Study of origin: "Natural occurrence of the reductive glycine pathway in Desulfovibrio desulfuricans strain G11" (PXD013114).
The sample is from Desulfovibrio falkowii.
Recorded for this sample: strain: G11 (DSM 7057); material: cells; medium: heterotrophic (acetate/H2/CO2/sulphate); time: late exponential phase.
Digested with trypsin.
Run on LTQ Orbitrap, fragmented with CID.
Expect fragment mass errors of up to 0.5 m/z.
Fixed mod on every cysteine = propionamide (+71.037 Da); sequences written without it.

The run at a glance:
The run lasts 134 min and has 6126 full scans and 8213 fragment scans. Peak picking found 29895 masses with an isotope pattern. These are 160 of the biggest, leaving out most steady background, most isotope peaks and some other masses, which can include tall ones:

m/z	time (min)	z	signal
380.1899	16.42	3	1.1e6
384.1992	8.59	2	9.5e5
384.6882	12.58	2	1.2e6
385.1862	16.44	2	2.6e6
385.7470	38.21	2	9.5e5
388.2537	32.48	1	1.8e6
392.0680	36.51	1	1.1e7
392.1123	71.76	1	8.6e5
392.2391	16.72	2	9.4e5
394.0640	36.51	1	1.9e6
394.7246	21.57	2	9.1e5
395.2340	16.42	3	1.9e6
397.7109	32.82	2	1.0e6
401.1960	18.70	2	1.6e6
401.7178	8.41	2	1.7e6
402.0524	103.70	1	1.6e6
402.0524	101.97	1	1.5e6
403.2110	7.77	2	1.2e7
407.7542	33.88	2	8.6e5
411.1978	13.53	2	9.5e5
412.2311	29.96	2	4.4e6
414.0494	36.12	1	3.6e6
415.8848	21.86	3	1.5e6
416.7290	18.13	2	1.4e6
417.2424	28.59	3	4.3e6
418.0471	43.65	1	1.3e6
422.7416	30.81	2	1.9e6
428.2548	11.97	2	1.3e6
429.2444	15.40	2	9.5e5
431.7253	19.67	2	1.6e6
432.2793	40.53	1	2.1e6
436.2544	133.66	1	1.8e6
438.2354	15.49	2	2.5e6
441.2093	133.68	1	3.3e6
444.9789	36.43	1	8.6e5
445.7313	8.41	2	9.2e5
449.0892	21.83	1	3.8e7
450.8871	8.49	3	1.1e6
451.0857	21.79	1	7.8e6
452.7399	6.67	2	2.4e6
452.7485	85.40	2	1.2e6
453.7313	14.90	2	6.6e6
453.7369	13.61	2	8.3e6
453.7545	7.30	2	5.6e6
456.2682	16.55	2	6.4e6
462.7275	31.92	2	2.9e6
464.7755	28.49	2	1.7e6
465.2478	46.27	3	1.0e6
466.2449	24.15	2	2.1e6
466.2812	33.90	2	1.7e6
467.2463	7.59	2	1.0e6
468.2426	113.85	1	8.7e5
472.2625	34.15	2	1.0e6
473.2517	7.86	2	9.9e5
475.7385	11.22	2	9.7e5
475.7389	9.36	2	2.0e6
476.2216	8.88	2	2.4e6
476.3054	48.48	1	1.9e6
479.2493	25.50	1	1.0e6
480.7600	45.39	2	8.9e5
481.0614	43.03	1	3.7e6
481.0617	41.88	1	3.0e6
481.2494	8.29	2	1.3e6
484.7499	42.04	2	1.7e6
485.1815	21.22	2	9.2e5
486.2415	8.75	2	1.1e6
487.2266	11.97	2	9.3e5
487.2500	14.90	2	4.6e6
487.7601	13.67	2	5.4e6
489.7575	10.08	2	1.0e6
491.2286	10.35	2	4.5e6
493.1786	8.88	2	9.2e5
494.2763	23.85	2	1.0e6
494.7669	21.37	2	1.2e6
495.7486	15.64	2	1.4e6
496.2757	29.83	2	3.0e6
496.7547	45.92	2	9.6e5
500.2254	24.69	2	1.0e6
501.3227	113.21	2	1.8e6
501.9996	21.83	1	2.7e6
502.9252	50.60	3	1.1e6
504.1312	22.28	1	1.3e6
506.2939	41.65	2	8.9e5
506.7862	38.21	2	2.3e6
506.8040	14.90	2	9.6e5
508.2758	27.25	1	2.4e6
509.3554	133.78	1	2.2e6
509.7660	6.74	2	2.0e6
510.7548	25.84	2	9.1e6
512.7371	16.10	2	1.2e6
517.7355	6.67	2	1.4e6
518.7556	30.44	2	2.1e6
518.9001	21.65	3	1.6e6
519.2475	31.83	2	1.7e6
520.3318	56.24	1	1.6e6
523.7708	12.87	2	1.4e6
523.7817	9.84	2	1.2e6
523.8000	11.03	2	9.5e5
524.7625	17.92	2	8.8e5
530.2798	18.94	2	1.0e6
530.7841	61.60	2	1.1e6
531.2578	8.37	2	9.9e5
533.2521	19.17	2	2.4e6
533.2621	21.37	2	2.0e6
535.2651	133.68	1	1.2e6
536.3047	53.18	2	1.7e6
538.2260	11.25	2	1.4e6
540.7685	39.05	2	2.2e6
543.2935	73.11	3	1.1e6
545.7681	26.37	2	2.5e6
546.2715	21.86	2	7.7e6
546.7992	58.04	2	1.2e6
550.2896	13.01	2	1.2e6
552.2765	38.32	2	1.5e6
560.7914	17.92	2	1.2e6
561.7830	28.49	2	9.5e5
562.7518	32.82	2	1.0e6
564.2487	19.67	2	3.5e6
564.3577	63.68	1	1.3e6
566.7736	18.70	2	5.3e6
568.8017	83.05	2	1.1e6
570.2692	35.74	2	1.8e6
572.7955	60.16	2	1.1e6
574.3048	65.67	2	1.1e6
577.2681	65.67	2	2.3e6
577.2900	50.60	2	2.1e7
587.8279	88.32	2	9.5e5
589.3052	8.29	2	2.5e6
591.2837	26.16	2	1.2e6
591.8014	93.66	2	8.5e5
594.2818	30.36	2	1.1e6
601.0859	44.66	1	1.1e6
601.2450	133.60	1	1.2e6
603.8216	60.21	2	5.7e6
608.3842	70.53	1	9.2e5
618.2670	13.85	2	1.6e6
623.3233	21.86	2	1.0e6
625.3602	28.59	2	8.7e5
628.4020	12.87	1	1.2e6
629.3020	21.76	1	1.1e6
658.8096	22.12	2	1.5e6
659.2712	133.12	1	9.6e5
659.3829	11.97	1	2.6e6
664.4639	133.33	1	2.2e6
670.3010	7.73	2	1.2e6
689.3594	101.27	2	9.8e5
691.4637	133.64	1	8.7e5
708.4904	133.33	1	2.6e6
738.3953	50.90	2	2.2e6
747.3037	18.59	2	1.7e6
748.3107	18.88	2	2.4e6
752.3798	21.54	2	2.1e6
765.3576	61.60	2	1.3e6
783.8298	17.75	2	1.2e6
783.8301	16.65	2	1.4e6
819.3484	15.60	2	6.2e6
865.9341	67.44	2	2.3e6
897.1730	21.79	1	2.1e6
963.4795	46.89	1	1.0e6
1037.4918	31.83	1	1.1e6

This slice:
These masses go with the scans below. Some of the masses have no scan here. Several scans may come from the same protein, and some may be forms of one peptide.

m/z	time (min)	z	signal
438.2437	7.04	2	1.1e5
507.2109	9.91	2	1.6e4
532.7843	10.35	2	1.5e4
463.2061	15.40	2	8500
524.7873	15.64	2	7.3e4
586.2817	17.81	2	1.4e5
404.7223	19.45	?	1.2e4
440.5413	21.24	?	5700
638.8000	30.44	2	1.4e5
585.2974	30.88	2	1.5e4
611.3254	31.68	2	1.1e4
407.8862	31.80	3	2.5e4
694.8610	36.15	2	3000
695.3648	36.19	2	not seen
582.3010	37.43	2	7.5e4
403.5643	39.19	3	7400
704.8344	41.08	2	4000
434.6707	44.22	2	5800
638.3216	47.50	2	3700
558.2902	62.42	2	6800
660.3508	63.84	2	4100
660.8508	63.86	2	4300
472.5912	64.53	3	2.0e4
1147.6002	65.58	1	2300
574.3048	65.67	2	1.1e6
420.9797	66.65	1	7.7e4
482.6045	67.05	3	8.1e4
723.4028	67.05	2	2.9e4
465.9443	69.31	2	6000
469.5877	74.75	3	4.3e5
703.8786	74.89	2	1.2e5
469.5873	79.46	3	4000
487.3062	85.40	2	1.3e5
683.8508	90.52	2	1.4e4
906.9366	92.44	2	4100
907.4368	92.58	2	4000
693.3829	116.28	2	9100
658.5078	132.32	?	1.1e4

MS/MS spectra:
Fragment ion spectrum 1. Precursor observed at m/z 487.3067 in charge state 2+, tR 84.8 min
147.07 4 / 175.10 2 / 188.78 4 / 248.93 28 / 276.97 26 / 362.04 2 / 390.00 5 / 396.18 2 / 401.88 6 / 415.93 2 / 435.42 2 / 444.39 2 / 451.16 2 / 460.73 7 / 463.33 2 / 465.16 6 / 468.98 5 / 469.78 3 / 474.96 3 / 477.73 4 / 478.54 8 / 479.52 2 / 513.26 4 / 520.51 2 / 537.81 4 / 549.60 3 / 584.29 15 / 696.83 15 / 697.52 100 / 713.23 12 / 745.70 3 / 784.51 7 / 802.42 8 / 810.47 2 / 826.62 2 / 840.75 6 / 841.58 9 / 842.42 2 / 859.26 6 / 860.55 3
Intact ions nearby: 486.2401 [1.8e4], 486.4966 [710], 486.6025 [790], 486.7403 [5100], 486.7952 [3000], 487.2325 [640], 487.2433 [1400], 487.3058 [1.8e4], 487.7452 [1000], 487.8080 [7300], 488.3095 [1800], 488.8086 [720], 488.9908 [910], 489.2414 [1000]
Assigned peaks:
147.07  y1
248.93  a2
276.97  b2
362.04  a3
390.00  b3
478.54  p-H2O++
513.26  y5
584.29  y6
697.52  y7
810.47  y8
Best candidate: YILAPVGLK (99%)
Source protein: Large ribosomal subunit protein uL2 (rplB, A0ABQ0E9P5)

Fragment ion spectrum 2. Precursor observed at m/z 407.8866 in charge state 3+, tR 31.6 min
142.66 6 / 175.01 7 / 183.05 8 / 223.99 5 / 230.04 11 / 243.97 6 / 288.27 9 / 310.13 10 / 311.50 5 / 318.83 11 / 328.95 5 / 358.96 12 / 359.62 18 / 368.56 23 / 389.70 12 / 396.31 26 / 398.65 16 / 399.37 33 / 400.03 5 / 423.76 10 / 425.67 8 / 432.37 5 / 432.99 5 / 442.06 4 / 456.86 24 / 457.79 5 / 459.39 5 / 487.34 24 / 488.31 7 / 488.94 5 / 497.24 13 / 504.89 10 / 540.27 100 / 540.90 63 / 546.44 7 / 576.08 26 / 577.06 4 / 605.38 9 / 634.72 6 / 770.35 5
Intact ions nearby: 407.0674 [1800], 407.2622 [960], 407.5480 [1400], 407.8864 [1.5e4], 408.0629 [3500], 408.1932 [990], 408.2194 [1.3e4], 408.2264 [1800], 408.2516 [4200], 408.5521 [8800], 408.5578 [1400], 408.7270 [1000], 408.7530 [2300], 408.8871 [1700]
Assigned peaks:
310.13  y2
328.95  b4
399.37  b9++
400.03  b5
456.86  b10++
504.89  y9++
540.27  y10++
576.08  y11++
Best candidate: AAADAVIKGDYK (99%)
Source protein: Branched-chain amino acid ABC transporter substrate-binding protein (Defa_22120, A0ABQ0EA89)

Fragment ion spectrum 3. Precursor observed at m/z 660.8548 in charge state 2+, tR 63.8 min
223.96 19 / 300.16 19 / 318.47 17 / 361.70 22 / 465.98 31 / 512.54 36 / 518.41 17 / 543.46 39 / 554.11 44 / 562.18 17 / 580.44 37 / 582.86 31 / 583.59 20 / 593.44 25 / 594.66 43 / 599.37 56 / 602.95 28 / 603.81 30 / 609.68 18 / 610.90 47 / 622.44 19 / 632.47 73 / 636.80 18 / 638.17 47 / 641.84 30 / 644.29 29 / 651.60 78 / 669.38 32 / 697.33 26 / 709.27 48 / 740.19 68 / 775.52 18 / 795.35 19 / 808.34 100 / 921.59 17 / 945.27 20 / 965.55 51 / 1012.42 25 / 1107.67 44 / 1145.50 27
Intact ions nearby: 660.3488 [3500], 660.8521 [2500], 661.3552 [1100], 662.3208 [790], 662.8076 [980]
Assigned peaks:
465.98  y3
554.11  y9++
562.18  y4-H2O
580.44  y4
593.44  b6-H2O
603.81  y10++
651.60  p-H2O++
709.27  y5
740.19  b7
808.34  y6
921.59  y7
1107.67  y9
1145.50  b10
Best candidate: LVGELVENQYR picked at isotope +1 (99%)
Source protein: DNA-directed RNA polymerase subunit beta (rpoB, A0ABQ0E627)

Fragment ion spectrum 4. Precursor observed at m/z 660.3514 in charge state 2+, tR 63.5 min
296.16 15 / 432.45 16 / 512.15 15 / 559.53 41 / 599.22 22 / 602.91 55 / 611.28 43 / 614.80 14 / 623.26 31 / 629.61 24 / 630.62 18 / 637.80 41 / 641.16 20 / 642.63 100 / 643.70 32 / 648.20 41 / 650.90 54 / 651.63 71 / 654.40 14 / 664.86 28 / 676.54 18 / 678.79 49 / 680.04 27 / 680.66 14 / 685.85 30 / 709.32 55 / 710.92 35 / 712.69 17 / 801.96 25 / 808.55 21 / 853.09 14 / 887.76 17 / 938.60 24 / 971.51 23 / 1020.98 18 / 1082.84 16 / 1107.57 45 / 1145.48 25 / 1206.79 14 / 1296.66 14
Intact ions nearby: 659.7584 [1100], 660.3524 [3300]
Assigned peaks:
512.15  b5
611.28  b6
651.63  p-H2O++
709.32  y5
808.55  y6
1107.57  y9
1145.48  b10
1206.79  y10
Best candidate: LVGELVENQYR (99%)
Source protein: DNA-directed RNA polymerase subunit beta (rpoB, A0ABQ0E627)

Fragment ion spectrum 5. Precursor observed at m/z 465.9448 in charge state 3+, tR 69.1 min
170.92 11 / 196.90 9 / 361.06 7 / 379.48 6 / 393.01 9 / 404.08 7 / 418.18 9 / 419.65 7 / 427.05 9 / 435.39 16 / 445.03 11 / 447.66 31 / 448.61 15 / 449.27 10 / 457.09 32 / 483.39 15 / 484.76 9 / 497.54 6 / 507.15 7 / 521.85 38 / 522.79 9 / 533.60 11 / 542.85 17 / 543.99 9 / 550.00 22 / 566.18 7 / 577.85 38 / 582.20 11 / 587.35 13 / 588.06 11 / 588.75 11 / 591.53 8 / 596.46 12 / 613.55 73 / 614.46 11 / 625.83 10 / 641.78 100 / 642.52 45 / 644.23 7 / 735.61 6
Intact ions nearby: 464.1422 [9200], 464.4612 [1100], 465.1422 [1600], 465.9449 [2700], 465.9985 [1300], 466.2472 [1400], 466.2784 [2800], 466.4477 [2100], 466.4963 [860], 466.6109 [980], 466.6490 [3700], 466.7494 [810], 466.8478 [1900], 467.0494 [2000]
Assigned peaks:
170.92  b2
419.65  y8-H2O++
577.85  y11++
588.06  b12-H2O++
613.55  y12++
625.83  b13++
641.78  y13++
644.23  y6
Best candidate: IGAAVKPDDILVGK (35%) / anything else (65%)
Source protein: DNA-directed RNA polymerase subunit beta (rpoB, A0ABQ0E627), if the peptide is right

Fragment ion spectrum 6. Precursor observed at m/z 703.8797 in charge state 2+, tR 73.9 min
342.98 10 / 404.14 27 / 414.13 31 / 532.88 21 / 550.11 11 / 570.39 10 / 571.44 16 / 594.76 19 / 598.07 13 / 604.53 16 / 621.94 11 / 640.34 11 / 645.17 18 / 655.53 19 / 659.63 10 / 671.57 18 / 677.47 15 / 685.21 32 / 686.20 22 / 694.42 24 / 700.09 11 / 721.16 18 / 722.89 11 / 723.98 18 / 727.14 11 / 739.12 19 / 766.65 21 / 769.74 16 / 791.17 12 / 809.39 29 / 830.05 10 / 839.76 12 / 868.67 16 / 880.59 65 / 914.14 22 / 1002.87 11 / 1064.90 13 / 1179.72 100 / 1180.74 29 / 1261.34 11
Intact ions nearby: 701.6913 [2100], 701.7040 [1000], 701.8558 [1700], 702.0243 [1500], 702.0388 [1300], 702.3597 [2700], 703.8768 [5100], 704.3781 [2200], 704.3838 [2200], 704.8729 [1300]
Assigned peaks:
342.98  b3
404.14  y3
414.13  b4
532.88  y9++
598.07  b6
809.39  y6
880.59  y7
1179.72  y10
1180.74  y10 iso1
Best candidate: VQDAIAYIEEKK (99%)
Source protein: Acyl carrier protein (acpP, A0ABQ0E669)

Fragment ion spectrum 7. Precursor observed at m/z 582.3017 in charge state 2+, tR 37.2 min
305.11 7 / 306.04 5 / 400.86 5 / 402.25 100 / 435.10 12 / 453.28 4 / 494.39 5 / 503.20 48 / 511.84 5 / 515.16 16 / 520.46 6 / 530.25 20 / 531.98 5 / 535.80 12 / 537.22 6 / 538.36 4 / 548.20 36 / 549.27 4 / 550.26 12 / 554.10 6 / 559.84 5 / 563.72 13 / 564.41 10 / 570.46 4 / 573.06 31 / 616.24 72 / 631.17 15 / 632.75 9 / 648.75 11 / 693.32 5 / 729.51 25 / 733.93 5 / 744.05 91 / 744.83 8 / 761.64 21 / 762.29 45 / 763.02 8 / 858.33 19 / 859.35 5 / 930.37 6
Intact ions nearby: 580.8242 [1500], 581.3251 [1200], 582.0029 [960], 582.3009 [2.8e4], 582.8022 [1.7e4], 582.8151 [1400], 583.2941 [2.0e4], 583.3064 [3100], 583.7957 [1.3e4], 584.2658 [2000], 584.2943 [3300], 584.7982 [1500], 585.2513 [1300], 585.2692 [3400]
Assigned peaks:
305.11  y3
306.04  b3
402.25  y4
435.10  b4
503.20  y9++
515.16  y5
530.25  b5-H2O
548.20  b5
549.27  b5 iso1
573.06  p-H2O++
616.24  y6
631.17  b6-H2O
729.51  y7
762.29  b7
858.33  y8
859.35  b8
930.37  b9
Best candidate: TGM[+15.9949]EITIPASK (99%)
Source protein: HU family DNA-binding protein (Defa_26340, A0ABQ0EBX0)

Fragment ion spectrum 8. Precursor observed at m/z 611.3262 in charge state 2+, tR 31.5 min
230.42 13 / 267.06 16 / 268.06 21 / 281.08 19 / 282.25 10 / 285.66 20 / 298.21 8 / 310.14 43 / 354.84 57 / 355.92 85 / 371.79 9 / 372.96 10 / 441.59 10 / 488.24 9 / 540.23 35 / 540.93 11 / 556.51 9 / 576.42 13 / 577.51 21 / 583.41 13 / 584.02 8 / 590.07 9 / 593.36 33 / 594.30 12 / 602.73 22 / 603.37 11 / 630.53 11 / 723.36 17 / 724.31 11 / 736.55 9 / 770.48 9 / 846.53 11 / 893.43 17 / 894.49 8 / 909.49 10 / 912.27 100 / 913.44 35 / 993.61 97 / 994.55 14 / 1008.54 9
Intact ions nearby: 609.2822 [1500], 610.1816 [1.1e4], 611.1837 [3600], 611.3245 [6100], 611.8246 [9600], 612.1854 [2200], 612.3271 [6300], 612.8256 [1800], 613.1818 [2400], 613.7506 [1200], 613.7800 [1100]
Assigned peaks:
310.14  y2
540.23  y10++
723.36  y6
893.43  y8
912.27  b10
913.44  b10 iso1
1008.54  y9
Best candidate: AAADAVIKGDYK (90%)
Source protein: Branched-chain amino acid ABC transporter substrate-binding protein (Defa_22120, A0ABQ0EA89)

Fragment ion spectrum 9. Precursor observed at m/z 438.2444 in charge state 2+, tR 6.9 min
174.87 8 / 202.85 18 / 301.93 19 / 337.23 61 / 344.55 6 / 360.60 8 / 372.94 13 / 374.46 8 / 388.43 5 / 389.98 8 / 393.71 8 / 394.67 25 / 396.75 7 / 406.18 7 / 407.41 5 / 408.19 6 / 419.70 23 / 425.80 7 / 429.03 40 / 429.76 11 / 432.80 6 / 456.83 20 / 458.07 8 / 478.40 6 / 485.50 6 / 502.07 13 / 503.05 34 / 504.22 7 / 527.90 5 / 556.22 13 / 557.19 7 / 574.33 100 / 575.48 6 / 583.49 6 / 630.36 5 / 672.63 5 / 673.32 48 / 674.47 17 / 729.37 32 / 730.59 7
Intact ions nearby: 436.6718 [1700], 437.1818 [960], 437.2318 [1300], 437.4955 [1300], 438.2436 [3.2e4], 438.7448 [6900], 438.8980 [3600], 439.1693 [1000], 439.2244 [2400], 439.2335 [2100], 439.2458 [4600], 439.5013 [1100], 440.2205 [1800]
Assigned peaks:
174.87  a2
202.85  b2
301.93  b3
337.23  y6++
372.94  b4
394.67  y7++
429.03  p-H2O++
502.07  b5
503.05  y4
504.22  y4 iso1
556.22  y5-H2O
574.33  y5
575.48  y5 iso1
630.36  b6
673.32  y6
674.47  y6 iso1
729.37  b7
Best candidate: SDVAEKVK (99%)
Source protein: Acyl carrier protein (acpP, A0ABQ0E669)

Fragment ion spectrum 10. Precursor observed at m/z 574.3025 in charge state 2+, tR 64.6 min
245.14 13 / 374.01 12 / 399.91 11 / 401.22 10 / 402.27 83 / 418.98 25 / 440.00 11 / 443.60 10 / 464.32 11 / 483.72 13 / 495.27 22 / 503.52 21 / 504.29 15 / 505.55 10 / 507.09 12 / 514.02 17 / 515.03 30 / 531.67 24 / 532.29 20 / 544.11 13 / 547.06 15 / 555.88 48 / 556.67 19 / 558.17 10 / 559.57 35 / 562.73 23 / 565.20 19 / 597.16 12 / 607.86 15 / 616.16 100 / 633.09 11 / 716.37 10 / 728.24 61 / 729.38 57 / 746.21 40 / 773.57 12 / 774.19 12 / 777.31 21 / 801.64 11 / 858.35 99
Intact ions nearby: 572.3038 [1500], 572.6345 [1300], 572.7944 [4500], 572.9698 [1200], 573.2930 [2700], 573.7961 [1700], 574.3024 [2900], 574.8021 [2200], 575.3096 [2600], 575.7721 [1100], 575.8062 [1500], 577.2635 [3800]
Compared with scan 7, the neutral mass is about 16.00 Da lighter. The peaks in common include that scan's y4, y6 and y8. Moved by the same mass, divided by the ion's charge: that scan's b4 to 418.98, b5 to 532.29, b7 to 746.21, y9++ to 495.27.
Assigned peaks:
402.27  y4
418.98  b4
495.27  y9++
514.02  b5-H2O
532.29  b5
565.20  p-H2O++
616.16  y6
633.09  b6
728.24  b7-H2O
746.21  b7
858.35  y8
Best candidate: TGMEITIPASK (99%)
Source protein: HU family DNA-binding protein (Defa_26340, A0ABQ0EBX0)

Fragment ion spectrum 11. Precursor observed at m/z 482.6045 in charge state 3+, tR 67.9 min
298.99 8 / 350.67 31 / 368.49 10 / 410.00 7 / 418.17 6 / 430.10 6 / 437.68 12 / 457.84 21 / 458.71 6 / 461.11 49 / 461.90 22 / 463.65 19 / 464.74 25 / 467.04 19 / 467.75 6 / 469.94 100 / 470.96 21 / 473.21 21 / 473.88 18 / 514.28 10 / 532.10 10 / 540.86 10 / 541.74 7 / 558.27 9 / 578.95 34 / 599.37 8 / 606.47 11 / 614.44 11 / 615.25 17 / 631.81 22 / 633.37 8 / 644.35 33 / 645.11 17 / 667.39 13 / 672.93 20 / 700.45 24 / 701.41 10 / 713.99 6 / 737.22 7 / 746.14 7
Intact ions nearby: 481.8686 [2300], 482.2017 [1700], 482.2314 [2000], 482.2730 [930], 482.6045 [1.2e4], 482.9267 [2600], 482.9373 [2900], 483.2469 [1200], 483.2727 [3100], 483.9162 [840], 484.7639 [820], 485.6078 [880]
Relative to scan 10, this peptide measures about 298.20 Da heavier. Recurring here: scan 10's b6 and b7. Moved by the same mass, divided by the ion's charge: that scan's y4 to 700.45 (y7 here), y9++ to 644.35 (y12++ here).
Assigned peaks:
350.67  y7++
430.10  y12+++
457.84  y9++ or b9++
514.28  y10++ or y5-H2O
532.10  b5 or y5
578.95  y11++
615.25  b6-H2O or b12++
633.37  b6
644.35  y12++
672.93  y13++
700.45  y7
701.41  y7 iso1
746.14  b7
Best candidate: TGMEITIPASKVAK (99%)
Source protein: HU family DNA-binding protein (Defa_26340, A0ABQ0EBX0)

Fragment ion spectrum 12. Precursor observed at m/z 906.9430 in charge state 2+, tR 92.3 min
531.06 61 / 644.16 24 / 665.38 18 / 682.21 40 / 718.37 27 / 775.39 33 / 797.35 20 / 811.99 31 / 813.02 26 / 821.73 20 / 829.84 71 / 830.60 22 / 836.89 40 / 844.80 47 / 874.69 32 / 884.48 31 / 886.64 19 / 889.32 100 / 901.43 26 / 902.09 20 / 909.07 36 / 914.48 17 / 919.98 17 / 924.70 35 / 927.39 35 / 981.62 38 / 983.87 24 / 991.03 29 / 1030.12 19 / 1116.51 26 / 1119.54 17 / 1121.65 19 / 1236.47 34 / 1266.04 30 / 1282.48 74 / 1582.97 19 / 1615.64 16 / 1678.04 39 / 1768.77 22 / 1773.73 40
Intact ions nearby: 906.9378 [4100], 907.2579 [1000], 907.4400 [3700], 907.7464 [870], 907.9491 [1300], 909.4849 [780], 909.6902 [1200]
Assigned peaks:
531.06  y4
644.16  y5
682.21  b7-NH3
821.73  y15++
886.64  y8
927.39  b9
1282.48  b13
Best candidate: NGEVADIMPGNALPMQR (90%)
Source protein: Large ribosomal subunit protein uL2 (rplB, A0ABQ0E9P5)

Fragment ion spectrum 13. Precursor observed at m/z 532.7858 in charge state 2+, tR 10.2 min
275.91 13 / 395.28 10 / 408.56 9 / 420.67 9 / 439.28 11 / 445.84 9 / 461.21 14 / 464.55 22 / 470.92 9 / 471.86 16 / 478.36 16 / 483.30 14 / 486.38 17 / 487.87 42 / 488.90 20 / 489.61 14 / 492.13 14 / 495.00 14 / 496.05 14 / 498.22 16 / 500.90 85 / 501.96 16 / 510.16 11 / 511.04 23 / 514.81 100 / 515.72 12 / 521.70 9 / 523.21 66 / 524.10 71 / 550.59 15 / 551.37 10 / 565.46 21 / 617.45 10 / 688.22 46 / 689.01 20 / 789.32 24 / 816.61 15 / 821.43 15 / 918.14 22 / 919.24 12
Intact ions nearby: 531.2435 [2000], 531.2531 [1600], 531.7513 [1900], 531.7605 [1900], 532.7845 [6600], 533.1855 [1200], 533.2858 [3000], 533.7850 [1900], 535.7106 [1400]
Assigned peaks:
275.91  y2
408.56  y7++
487.87  y4
524.10  p-H2O++
688.22  y6
789.32  b7
918.14  b8
919.24  b8 iso1
Best candidate: M[+15.9949]TKAELVEK (98%)
Source protein: HU family DNA-binding protein (Defa_26340, A0ABQ0EBX0)

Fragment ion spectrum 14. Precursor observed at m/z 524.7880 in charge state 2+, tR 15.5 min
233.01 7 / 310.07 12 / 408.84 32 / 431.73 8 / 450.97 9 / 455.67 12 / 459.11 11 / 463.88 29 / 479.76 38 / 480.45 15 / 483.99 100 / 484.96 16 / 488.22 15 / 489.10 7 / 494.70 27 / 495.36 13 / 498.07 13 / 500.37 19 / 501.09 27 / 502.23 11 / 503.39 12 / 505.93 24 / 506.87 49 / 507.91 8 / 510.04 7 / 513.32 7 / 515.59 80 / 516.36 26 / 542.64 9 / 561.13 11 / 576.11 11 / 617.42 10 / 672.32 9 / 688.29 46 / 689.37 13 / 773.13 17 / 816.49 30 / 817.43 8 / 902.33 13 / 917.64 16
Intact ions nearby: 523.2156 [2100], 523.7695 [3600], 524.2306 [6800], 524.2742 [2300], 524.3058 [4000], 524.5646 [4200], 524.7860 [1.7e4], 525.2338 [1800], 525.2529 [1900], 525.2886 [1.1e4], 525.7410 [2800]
Relative to scan 13, the neutral mass is about 16.00 Da lighter. Shared peaks include that scan's y4, y6 and y7++. Moved by the same mass: scan 13's b8 to 902.33.
Assigned peaks:
233.01  b2
408.84  y7++
459.11  y8++
488.22  y4
515.59  p-H2O++
561.13  b5
617.42  y5
688.29  y6
689.37  y6 iso1
816.49  y7
817.43  y7 iso1
902.33  b8
917.64  y8
Best candidate: MTKAELVEK (99%)
Source protein: HU family DNA-binding protein (Defa_26340, A0ABQ0EBX0)

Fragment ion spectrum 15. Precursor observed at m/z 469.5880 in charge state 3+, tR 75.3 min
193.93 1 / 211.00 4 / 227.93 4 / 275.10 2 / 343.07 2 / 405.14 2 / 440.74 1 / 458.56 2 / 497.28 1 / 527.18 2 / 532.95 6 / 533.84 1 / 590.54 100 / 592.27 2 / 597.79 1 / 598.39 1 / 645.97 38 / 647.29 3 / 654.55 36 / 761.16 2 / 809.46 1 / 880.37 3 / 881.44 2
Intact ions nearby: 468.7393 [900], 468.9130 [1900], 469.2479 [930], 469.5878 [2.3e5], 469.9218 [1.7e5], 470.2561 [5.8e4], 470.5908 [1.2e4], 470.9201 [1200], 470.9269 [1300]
Assigned peaks:
211.00  b2-NH3
227.93  b2
405.14  y6++
590.54  y10++
645.97  y5 or y11-NH3++
654.55  y11++
761.16  b7
880.37  y7
881.44  y7 iso1
Best candidate: VQDAIAYIEEKK (99%)
Source protein: Acyl carrier protein (acpP, A0ABQ0E669)

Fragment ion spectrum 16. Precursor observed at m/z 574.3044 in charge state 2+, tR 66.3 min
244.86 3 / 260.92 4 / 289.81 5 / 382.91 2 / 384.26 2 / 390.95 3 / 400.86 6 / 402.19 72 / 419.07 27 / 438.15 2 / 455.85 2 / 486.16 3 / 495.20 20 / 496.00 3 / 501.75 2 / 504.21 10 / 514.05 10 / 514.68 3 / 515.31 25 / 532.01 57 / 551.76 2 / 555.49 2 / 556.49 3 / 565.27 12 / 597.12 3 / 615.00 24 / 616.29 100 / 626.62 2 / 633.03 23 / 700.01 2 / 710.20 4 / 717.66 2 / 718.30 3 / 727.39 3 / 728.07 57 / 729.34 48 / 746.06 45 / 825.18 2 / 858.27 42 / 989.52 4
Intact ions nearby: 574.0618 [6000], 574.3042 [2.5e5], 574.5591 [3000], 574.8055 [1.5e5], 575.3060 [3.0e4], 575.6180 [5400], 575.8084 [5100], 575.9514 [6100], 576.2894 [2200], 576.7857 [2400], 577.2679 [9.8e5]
Same precursor as scan 10, but 2 min later. The peaks in common include scan 10's b4, b5, b6, b7, y4, y6, y8 and y9++.
Assigned peaks:
390.95  a4
400.86  b4-H2O
402.19  y4
419.07  b4
495.20  y9++
504.21  a5
514.05  b5-H2O
515.31  y5
532.01  b5
565.27  p-H2O++
615.00  b6-H2O
616.29  y6
633.03  b6
718.30  a7
729.34  y7
746.06  b7
858.27  y8
989.52  y9
Best candidate: TGMEITIPASK (99%)
Source protein: HU family DNA-binding protein (Defa_26340, A0ABQ0EBX0)

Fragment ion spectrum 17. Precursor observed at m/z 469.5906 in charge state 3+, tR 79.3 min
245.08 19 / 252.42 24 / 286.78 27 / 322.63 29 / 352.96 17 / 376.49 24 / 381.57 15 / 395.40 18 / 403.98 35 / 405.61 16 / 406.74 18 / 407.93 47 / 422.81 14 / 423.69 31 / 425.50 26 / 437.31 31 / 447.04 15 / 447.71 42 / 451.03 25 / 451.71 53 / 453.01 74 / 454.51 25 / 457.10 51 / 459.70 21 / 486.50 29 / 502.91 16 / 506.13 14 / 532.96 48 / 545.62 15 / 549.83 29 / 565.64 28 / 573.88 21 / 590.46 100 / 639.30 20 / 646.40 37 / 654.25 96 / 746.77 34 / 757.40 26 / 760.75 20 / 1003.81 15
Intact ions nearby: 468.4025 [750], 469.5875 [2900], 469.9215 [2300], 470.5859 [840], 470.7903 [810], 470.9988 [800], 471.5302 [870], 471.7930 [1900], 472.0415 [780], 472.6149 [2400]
The same precursor as scan 15, but 4 min later. Shared peaks include that scan's y6++, y10++ and y11++.
Assigned peaks:
381.57  b7++
403.98  y3
405.61  y6++
437.31  b8++
532.96  y4 or y9++
590.46  y10++
646.40  y5
654.25  y11++
Best candidate: VQDAIAYIEEKK (95%)
Source protein: Acyl carrier protein (acpP, A0ABQ0E669)

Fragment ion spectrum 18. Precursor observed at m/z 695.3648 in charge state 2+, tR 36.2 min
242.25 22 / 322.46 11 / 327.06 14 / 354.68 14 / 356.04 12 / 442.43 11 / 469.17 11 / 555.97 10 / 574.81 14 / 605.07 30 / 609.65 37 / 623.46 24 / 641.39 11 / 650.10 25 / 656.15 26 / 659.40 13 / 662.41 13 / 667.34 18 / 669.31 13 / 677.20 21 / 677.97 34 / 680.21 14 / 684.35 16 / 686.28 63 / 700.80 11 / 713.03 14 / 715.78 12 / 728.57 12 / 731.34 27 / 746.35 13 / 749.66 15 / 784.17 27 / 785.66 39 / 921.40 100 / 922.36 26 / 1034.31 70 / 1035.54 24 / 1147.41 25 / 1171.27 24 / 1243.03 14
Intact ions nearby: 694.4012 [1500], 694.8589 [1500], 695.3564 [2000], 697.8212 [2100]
Assigned peaks:
242.25  b3
327.06  a4
605.07  b6
609.65  y11++
659.40  y12++
669.31  y6
784.17  y7
921.40  y8 or b9
1034.31  y9
1147.41  y10
1171.27  b11
Best candidate: AVAILHDNSSYAK picked at isotope +1 (99%)
Source protein: Branched-chain amino acid ABC transporter substrate-binding protein (Defa_22120, A0ABQ0EA89)

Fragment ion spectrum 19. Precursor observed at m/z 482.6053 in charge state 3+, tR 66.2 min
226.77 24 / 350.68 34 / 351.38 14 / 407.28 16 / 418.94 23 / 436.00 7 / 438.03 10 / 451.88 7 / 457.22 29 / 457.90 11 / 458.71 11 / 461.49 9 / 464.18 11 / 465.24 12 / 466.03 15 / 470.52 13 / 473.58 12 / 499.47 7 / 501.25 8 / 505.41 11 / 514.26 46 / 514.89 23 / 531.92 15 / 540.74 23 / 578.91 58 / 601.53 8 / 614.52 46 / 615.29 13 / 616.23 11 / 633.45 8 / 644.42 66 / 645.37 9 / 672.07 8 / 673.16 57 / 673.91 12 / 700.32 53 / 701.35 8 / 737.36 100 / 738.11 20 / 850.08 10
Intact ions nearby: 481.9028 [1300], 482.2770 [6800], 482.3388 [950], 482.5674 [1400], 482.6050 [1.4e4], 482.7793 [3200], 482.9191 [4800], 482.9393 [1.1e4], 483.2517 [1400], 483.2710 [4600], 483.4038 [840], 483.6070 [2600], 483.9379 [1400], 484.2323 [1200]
Same precursor as scan 11, but 2 min earlier. Recurring here: scan 11's y7, y7++, y11++, y12++ and y13++.
Assigned peaks:
350.68  y7++
407.28  y8++
418.94  b4
457.90  y9++ or b9++
501.25  b10++
514.26  y10++
531.92  b5 or y5
578.91  y11++
614.52  b12++
644.42  y12++
673.16  y13++
700.32  y7
701.35  y7 iso1
Best candidate: TGMEITIPASKVAK (99%)
Source protein: HU family DNA-binding protein (Defa_26340, A0ABQ0EBX0)

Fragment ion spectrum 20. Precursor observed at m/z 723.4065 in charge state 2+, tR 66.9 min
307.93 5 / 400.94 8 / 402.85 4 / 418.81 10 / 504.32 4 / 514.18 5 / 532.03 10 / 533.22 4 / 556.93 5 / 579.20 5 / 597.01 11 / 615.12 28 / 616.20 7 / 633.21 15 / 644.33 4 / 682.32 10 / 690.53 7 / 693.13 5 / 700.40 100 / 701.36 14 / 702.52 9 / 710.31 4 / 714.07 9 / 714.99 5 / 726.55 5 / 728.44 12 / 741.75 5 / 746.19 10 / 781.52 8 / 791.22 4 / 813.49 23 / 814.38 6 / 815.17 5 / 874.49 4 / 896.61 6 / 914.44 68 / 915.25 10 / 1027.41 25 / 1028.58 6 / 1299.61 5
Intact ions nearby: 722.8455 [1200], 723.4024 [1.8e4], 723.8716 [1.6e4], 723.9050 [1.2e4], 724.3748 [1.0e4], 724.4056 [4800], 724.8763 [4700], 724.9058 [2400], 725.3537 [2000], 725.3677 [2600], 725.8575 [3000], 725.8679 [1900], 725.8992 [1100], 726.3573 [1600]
Same neutral mass as scan 19, in a different charge state. The peaks in common include that scan's b4, y7 and y12++.
Assigned peaks:
400.94  b4-H2O
418.81  b4
532.03  b5
533.22  b5 iso1
615.12  b6-H2O
616.20  b6-H2O iso1
633.21  b6
644.33  y12++
682.32  y7-H2O
700.40  y7
701.36  y7 iso1
714.07  p-H2O++
746.19  b7
813.49  y8
814.38  y8 iso1
914.44  y9
915.25  y9 iso1
1027.41  y10
1028.58  y10 iso1
1299.61  b13
Best candidate: TGMEITIPASKVAK (99%)
Source protein: HU family DNA-binding protein (Defa_26340, A0ABQ0EBX0)

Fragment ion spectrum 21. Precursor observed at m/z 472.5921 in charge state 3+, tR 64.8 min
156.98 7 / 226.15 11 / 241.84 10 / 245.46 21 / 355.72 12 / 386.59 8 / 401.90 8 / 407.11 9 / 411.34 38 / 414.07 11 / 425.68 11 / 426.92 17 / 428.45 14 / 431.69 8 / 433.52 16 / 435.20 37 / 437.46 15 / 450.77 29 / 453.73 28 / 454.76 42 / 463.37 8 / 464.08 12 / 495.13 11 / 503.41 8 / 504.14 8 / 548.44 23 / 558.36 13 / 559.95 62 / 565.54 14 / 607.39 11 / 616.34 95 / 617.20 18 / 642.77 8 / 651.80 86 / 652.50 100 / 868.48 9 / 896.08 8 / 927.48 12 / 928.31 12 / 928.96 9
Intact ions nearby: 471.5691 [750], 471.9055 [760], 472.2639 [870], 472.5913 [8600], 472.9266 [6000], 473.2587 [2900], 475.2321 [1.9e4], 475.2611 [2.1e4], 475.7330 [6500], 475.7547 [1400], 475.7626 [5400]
Assigned peaks:
245.46  y4++
407.11  b7++
411.34  b4
435.20  y7++ or y11+++
503.41  y8++
548.44  b5
559.95  y9++
607.39  y10-H2O++
616.34  y10++
642.77  y11-H2O++
651.80  y11++
868.48  y7
927.48  b8
Best candidate: IALLHYTDGEKR (99%)
Source protein: Large ribosomal subunit protein uL2 (rplB, A0ABQ0E9P5)

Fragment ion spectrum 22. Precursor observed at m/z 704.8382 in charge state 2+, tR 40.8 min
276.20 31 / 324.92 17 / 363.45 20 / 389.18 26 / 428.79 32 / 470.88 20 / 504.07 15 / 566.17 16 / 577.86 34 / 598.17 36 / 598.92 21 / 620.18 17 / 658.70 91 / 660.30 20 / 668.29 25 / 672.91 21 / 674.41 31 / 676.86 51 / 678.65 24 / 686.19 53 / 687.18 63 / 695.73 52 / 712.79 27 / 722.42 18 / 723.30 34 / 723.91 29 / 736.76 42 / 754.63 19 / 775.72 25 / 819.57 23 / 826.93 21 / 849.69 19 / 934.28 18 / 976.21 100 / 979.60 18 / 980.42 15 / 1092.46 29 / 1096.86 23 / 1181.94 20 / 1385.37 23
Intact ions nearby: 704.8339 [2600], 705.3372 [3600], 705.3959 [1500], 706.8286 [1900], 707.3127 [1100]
Assigned peaks:
504.07  y5
598.92  y11++
695.73  p-H2O++
819.57  y8
934.28  y9
976.21  b9
1092.46  a11
Best candidate: LVVYDADEASGNR (90%)
Source protein: DNA-directed RNA polymerase subunit beta (rpoB, A0ABQ0E627)

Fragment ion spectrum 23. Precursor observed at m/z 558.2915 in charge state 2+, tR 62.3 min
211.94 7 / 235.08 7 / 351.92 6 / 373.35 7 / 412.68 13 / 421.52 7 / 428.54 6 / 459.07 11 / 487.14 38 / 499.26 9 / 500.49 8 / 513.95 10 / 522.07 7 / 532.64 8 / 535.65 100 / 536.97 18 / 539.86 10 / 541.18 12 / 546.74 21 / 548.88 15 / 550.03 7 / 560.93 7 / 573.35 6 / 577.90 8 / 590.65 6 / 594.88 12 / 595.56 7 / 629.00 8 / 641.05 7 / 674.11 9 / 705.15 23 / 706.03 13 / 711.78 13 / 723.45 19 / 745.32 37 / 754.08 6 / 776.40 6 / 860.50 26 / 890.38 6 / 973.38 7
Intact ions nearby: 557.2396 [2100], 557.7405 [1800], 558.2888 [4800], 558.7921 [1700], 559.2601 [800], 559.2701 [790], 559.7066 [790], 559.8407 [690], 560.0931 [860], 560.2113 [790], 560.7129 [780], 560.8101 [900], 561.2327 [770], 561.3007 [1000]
Assigned peaks:
373.35  y6++
487.14  y8++
513.95  y9-H2O++
745.32  y6
860.50  y7
973.38  y8
Best candidate: AALDPQMLEK (60%) / anything else (40%)
Source protein: Phosphomethylpyrimidine synthase (thiC, A0ABQ0EA19), if the peptide is right

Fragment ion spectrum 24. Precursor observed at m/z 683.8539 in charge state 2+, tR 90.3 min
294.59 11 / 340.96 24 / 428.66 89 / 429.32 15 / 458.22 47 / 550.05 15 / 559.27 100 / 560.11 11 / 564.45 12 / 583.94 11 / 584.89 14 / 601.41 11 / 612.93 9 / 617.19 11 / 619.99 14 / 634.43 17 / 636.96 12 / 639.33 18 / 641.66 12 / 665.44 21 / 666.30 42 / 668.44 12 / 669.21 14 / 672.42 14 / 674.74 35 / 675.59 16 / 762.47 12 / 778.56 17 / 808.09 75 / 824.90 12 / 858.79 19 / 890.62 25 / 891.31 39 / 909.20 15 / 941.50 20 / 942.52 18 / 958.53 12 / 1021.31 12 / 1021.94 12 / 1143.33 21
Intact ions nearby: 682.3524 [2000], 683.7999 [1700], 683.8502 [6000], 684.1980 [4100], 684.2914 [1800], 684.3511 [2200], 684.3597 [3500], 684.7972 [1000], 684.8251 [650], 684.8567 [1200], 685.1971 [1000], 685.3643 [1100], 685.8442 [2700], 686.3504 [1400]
Assigned peaks:
458.22  y4
559.27  y5
560.11  y5 iso1
584.89  y10++
634.43  y11++
672.42  y6
674.74  p-H2O++
891.31  b8-H2O
1021.31  y9
Best candidate: VVFYDALTPGER (99%)
Source protein: Branched-chain amino acid ABC transporter substrate-binding protein (Defa_22120, A0ABQ0EA89)

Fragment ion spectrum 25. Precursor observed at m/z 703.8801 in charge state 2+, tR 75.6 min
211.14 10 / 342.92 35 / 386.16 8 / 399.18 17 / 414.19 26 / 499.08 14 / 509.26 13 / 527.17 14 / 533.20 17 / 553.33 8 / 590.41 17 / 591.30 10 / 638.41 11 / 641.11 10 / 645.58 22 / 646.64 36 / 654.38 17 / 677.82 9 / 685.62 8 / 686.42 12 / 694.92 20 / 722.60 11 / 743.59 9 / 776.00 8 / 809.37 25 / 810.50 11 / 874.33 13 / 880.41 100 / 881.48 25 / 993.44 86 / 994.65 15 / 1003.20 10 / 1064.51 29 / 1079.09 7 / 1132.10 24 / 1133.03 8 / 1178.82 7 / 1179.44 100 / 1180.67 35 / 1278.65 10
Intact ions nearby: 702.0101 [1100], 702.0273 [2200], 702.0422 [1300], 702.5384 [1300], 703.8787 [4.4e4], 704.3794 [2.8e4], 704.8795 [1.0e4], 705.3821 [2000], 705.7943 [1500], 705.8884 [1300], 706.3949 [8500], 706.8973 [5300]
The same precursor as scan 6, but 2 min later. The peaks in common include scan 6's b3, b4, y6, y7 and y10.
Assigned peaks:
211.14  b2-NH3
342.92  b3
414.19  b4
509.26  b5-H2O
527.17  b5
533.20  y4
590.41  y10++
654.38  y11++
694.92  p-H2O++
809.37  y6
810.50  y6 iso1
874.33  b8
880.41  y7
881.48  y7 iso1
993.44  y8
1064.51  y9
1179.44  y10
Best candidate: VQDAIAYIEEKK (99%)
Source protein: Acyl carrier protein (acpP, A0ABQ0E669)

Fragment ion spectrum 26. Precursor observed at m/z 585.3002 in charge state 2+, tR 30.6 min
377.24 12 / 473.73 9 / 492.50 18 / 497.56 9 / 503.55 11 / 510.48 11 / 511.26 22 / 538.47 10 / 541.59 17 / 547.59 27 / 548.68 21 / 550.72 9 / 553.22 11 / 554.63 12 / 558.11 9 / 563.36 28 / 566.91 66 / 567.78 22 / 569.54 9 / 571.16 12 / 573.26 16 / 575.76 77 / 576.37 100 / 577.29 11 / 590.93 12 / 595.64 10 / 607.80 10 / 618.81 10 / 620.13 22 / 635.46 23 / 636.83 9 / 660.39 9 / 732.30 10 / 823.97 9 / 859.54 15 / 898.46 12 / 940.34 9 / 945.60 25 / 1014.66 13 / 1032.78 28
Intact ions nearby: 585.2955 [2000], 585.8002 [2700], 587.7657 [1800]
Assigned peaks:
377.24  b4-H2O
473.73  y9++
492.50  b5-H2O
510.48  b5
563.36  b6-H2O
576.37  p-H2O++
660.39  y6
945.60  y9
1014.66  y10-H2O
1032.78  y10
Best candidate: HSGLDAETIAR (90%)
Source protein: ATP-dependent protease subunit HslV (hslV, A0ABQ0E6M4)

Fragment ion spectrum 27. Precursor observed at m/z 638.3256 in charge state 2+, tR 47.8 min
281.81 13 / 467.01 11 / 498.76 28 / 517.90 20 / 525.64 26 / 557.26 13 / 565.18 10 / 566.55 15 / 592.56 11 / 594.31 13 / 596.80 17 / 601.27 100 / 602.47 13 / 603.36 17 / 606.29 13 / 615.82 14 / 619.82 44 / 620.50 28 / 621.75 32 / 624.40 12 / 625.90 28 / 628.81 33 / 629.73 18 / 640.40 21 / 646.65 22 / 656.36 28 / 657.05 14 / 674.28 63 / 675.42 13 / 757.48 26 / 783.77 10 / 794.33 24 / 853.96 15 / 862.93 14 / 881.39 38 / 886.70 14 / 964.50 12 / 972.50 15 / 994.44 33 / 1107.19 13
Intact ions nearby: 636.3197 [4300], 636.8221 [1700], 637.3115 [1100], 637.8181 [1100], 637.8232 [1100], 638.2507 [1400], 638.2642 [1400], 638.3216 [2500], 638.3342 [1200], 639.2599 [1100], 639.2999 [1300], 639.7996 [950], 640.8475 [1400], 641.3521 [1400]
Assigned peaks:
557.26  b5-H2O
601.27  y5
628.81  p-H2O++
656.36  b6-H2O
674.28  b6
675.42  b6 iso1
757.48  y7
Best candidate: FLQEGVPEAER picked at isotope +1 (45%) / anything else (55%)
Source protein: DNA-directed RNA polymerase subunit beta (rpoB, A0ABQ0E627), if the peptide is right

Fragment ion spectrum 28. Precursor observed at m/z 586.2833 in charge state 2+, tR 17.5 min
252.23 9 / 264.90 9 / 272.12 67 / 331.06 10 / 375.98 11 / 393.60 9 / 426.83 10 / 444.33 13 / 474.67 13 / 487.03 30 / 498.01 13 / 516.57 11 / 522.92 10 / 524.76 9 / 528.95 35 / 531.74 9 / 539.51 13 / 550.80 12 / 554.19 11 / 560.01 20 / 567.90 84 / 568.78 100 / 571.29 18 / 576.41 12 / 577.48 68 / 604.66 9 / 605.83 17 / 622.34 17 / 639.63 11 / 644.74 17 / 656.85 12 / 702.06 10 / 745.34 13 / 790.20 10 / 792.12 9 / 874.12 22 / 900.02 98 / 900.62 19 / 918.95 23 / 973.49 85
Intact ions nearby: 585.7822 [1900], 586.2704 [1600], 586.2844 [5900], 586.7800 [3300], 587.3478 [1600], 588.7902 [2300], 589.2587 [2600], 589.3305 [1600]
Assigned peaks:
272.12  y2
444.33  y4
577.48  p-H2O++
745.34  y7
874.12  y8
973.49  y9
Best candidate: VVVEDDAGDPR (99%)
Source protein: Branched-chain amino acid ABC transporter substrate-binding protein (Defa_22120, A0ABQ0EA89)

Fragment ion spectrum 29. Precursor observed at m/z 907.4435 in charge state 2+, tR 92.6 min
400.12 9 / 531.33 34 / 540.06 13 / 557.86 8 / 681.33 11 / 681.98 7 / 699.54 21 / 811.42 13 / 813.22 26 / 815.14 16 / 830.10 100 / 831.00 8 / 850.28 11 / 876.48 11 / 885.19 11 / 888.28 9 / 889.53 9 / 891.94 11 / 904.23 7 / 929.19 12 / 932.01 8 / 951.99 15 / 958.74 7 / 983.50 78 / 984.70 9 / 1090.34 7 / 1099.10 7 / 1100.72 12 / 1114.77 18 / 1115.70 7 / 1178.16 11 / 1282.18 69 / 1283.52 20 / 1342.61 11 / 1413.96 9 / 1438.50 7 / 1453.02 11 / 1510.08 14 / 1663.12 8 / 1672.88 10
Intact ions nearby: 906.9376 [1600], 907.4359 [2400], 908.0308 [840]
Assigned peaks:
400.12  b4
531.33  y4
557.86  y10++
681.33  b7-H2O
699.54  b7
811.42  y7-H2O
830.10  b8
831.00  b8 iso1
850.28  y16++
983.50  y9
1114.77  y10
1115.70  y10 iso1
1342.61  y12
1413.96  y13
Best candidate: NGEVADIMPGNALPMQR picked at isotope +1 (90%)
Source protein: Large ribosomal subunit protein uL2 (rplB, A0ABQ0E9P5)

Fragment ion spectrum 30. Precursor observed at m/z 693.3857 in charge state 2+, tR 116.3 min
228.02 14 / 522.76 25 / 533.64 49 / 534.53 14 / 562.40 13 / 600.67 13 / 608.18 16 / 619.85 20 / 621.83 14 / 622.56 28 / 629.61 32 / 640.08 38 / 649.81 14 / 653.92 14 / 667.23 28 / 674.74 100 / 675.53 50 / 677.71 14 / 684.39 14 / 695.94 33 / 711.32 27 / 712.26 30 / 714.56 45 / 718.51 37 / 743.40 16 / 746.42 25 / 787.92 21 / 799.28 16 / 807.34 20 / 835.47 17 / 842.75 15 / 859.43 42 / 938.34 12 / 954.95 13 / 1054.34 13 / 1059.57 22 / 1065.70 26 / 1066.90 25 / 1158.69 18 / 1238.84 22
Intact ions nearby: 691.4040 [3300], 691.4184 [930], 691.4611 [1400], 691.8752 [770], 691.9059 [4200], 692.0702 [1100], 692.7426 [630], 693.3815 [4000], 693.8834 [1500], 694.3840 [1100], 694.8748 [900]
Assigned peaks:
228.02  b2
684.39  p-H2O++
711.32  b7
746.42  y7
859.43  y8
938.34  b9-NH3
1054.34  b10
1059.57  y10
1158.69  y11
Best candidate: NIVSLLADEVNAK (99%)
Source protein: Branched-chain amino acid ABC transporter substrate-binding protein (Defa_22120, A0ABQ0EA89)

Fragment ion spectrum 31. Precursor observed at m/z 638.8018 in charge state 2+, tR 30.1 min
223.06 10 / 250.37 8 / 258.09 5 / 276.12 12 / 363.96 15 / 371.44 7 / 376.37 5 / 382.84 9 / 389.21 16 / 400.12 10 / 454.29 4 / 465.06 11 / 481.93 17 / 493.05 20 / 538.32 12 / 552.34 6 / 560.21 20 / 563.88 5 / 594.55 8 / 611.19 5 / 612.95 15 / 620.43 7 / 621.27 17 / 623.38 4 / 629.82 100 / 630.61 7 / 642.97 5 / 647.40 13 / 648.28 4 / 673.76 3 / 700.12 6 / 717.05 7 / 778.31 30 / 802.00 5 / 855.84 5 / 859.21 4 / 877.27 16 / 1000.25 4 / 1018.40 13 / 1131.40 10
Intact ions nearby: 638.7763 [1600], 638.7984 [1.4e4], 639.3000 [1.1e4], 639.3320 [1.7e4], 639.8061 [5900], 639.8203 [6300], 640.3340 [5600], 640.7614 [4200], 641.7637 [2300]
Assigned peaks:
400.12  b4
560.21  y5
629.82  p-H2O++
647.40  y6
648.28  y6 iso1
700.12  b7-NH3
778.31  y7
859.21  y8-H2O
877.27  y8
1131.40  y11-NH3
Best candidate: QGDVVMSGVNDR (90%)
Source protein: Large ribosomal subunit protein uL2 (rplB, A0ABQ0E9P5)

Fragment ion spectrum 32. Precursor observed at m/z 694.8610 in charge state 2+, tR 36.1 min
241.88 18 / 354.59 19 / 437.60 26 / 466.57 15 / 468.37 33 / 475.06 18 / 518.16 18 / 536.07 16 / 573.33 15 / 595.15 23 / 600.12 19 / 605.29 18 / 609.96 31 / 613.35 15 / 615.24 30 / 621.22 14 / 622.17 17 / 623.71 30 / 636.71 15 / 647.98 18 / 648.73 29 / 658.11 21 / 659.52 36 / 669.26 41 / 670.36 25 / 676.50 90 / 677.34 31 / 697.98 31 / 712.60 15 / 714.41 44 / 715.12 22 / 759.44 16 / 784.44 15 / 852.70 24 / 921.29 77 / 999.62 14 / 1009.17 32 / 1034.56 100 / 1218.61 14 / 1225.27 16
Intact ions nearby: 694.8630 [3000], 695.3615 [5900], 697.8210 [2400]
Assigned peaks:
241.88  b3
468.37  b5 or y4
518.16  y9++
605.29  b6
609.96  y11++
659.52  y12++
669.26  y6
784.44  y7
921.29  y8
1034.56  y9
1218.61  y11
Best candidate: AVAILHDNSSYAK (99%)
Source protein: Branched-chain amino acid ABC transporter substrate-binding protein (Defa_22120, A0ABQ0EA89)

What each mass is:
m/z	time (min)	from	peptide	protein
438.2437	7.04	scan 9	SDVAEKVK	acpP
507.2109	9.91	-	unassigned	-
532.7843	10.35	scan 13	M[+15.9949]TKAELVEK	HU family DNA-binding protein (A0ABQ0EBX0)
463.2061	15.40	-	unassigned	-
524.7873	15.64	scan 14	MTKAELVEK	HU family DNA-binding protein (A0ABQ0EBX0)
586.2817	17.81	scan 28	VVVEDDAGDPR	Branched-chain amino acid ABC transporter substrate-binding protein (A0ABQ0EA89)
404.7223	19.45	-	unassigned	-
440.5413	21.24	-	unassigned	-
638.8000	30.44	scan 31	QGDVVMSGVNDR	rplB
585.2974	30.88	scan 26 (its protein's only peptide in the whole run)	HSGLDAETIAR	hslV (rests on one peptide)
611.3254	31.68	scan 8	AAADAVIKGDYK	Branched-chain amino acid ABC transporter substrate-binding protein (A0ABQ0EA89)
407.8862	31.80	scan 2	AAADAVIKGDYK	Branched-chain amino acid ABC transporter substrate-binding protein (A0ABQ0EA89)
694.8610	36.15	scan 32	AVAILHDNSSYAK	Branched-chain amino acid ABC transporter substrate-binding protein (A0ABQ0EA89)
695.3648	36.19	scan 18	AVAILHDNSSYAK picked at isotope +1	Branched-chain amino acid ABC transporter substrate-binding protein (A0ABQ0EA89)
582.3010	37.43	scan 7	TGM[+15.9949]EITIPASK	HU family DNA-binding protein (A0ABQ0EBX0)
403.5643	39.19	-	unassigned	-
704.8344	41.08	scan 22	LVVYDADEASGNR	rpoB
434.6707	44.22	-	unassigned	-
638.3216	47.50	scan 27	FLQEGVPEAER picked at isotope +1 (only a guess)	rpoB, if the peptide is right
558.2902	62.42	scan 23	AALDPQMLEK (uncertain)	thiC, if the peptide is right
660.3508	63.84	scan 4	LVGELVENQYR	rpoB
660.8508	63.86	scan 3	LVGELVENQYR picked at isotope +1	rpoB
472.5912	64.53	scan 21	IALLHYTDGEKR	rplB
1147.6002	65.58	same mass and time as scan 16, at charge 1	TGMEITIPASK	HU family DNA-binding protein (A0ABQ0EBX0)
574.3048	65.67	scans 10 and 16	TGMEITIPASK	HU family DNA-binding protein (A0ABQ0EBX0)
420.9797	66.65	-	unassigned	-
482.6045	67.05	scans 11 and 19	TGMEITIPASKVAK	HU family DNA-binding protein (A0ABQ0EBX0)
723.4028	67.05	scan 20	TGMEITIPASKVAK	HU family DNA-binding protein (A0ABQ0EBX0)
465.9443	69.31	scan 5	IGAAVKPDDILVGK (only a guess)	rpoB, if the peptide is right
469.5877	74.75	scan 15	VQDAIAYIEEKK	acpP
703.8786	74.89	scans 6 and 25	VQDAIAYIEEKK	acpP
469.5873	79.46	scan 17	VQDAIAYIEEKK	acpP
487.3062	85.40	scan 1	YILAPVGLK	rplB
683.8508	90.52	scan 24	VVFYDALTPGER	Branched-chain amino acid ABC transporter substrate-binding protein (A0ABQ0EA89)
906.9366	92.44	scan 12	NGEVADIMPGNALPMQR	rplB
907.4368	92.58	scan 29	NGEVADIMPGNALPMQR picked at isotope +1	rplB
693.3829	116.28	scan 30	NIVSLLADEVNAK	Branched-chain amino acid ABC transporter substrate-binding protein (A0ABQ0EA89)
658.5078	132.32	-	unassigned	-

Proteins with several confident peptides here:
- Scans 1, 12, 21, 29 and 31: 4 peptides of Large ribosomal subunit protein uL2 (rplB, A0ABQ0E9P5). These scans cover residues 91-140 of its 282 residues.
- Scans 2, 8, 18, 24, 28, 30 and 32: 5 peptides of Branched-chain amino acid ABC transporter substrate-binding protein (Defa_22120, A0ABQ0EA89). These scans cover residues 47-59, 69-79, 150-174 and 191-202 of its 373 residues.
- Scans 3, 4 and 22: 2 peptides of DNA-directed RNA polymerase subunit beta (rpoB, A0ABQ0E627). These scans cover residues 100-112 and 457-467 of its 1378 residues. Scans 5 and 27 may belong here too.
- Scans 6, 9, 15, 17 and 25: 2 peptides of Acyl carrier protein (acpP, A0ABQ0E669). These scans cover residues 2-9 and 66-77 of its 77 residues.
- Scans 7, 10, 11, 13, 14, 16, 19 and 20: 3 peptides of HU family DNA-binding protein (Defa_26340, A0ABQ0EBX0). These scans cover residues 1-9 and 66-79 of its 91 residues.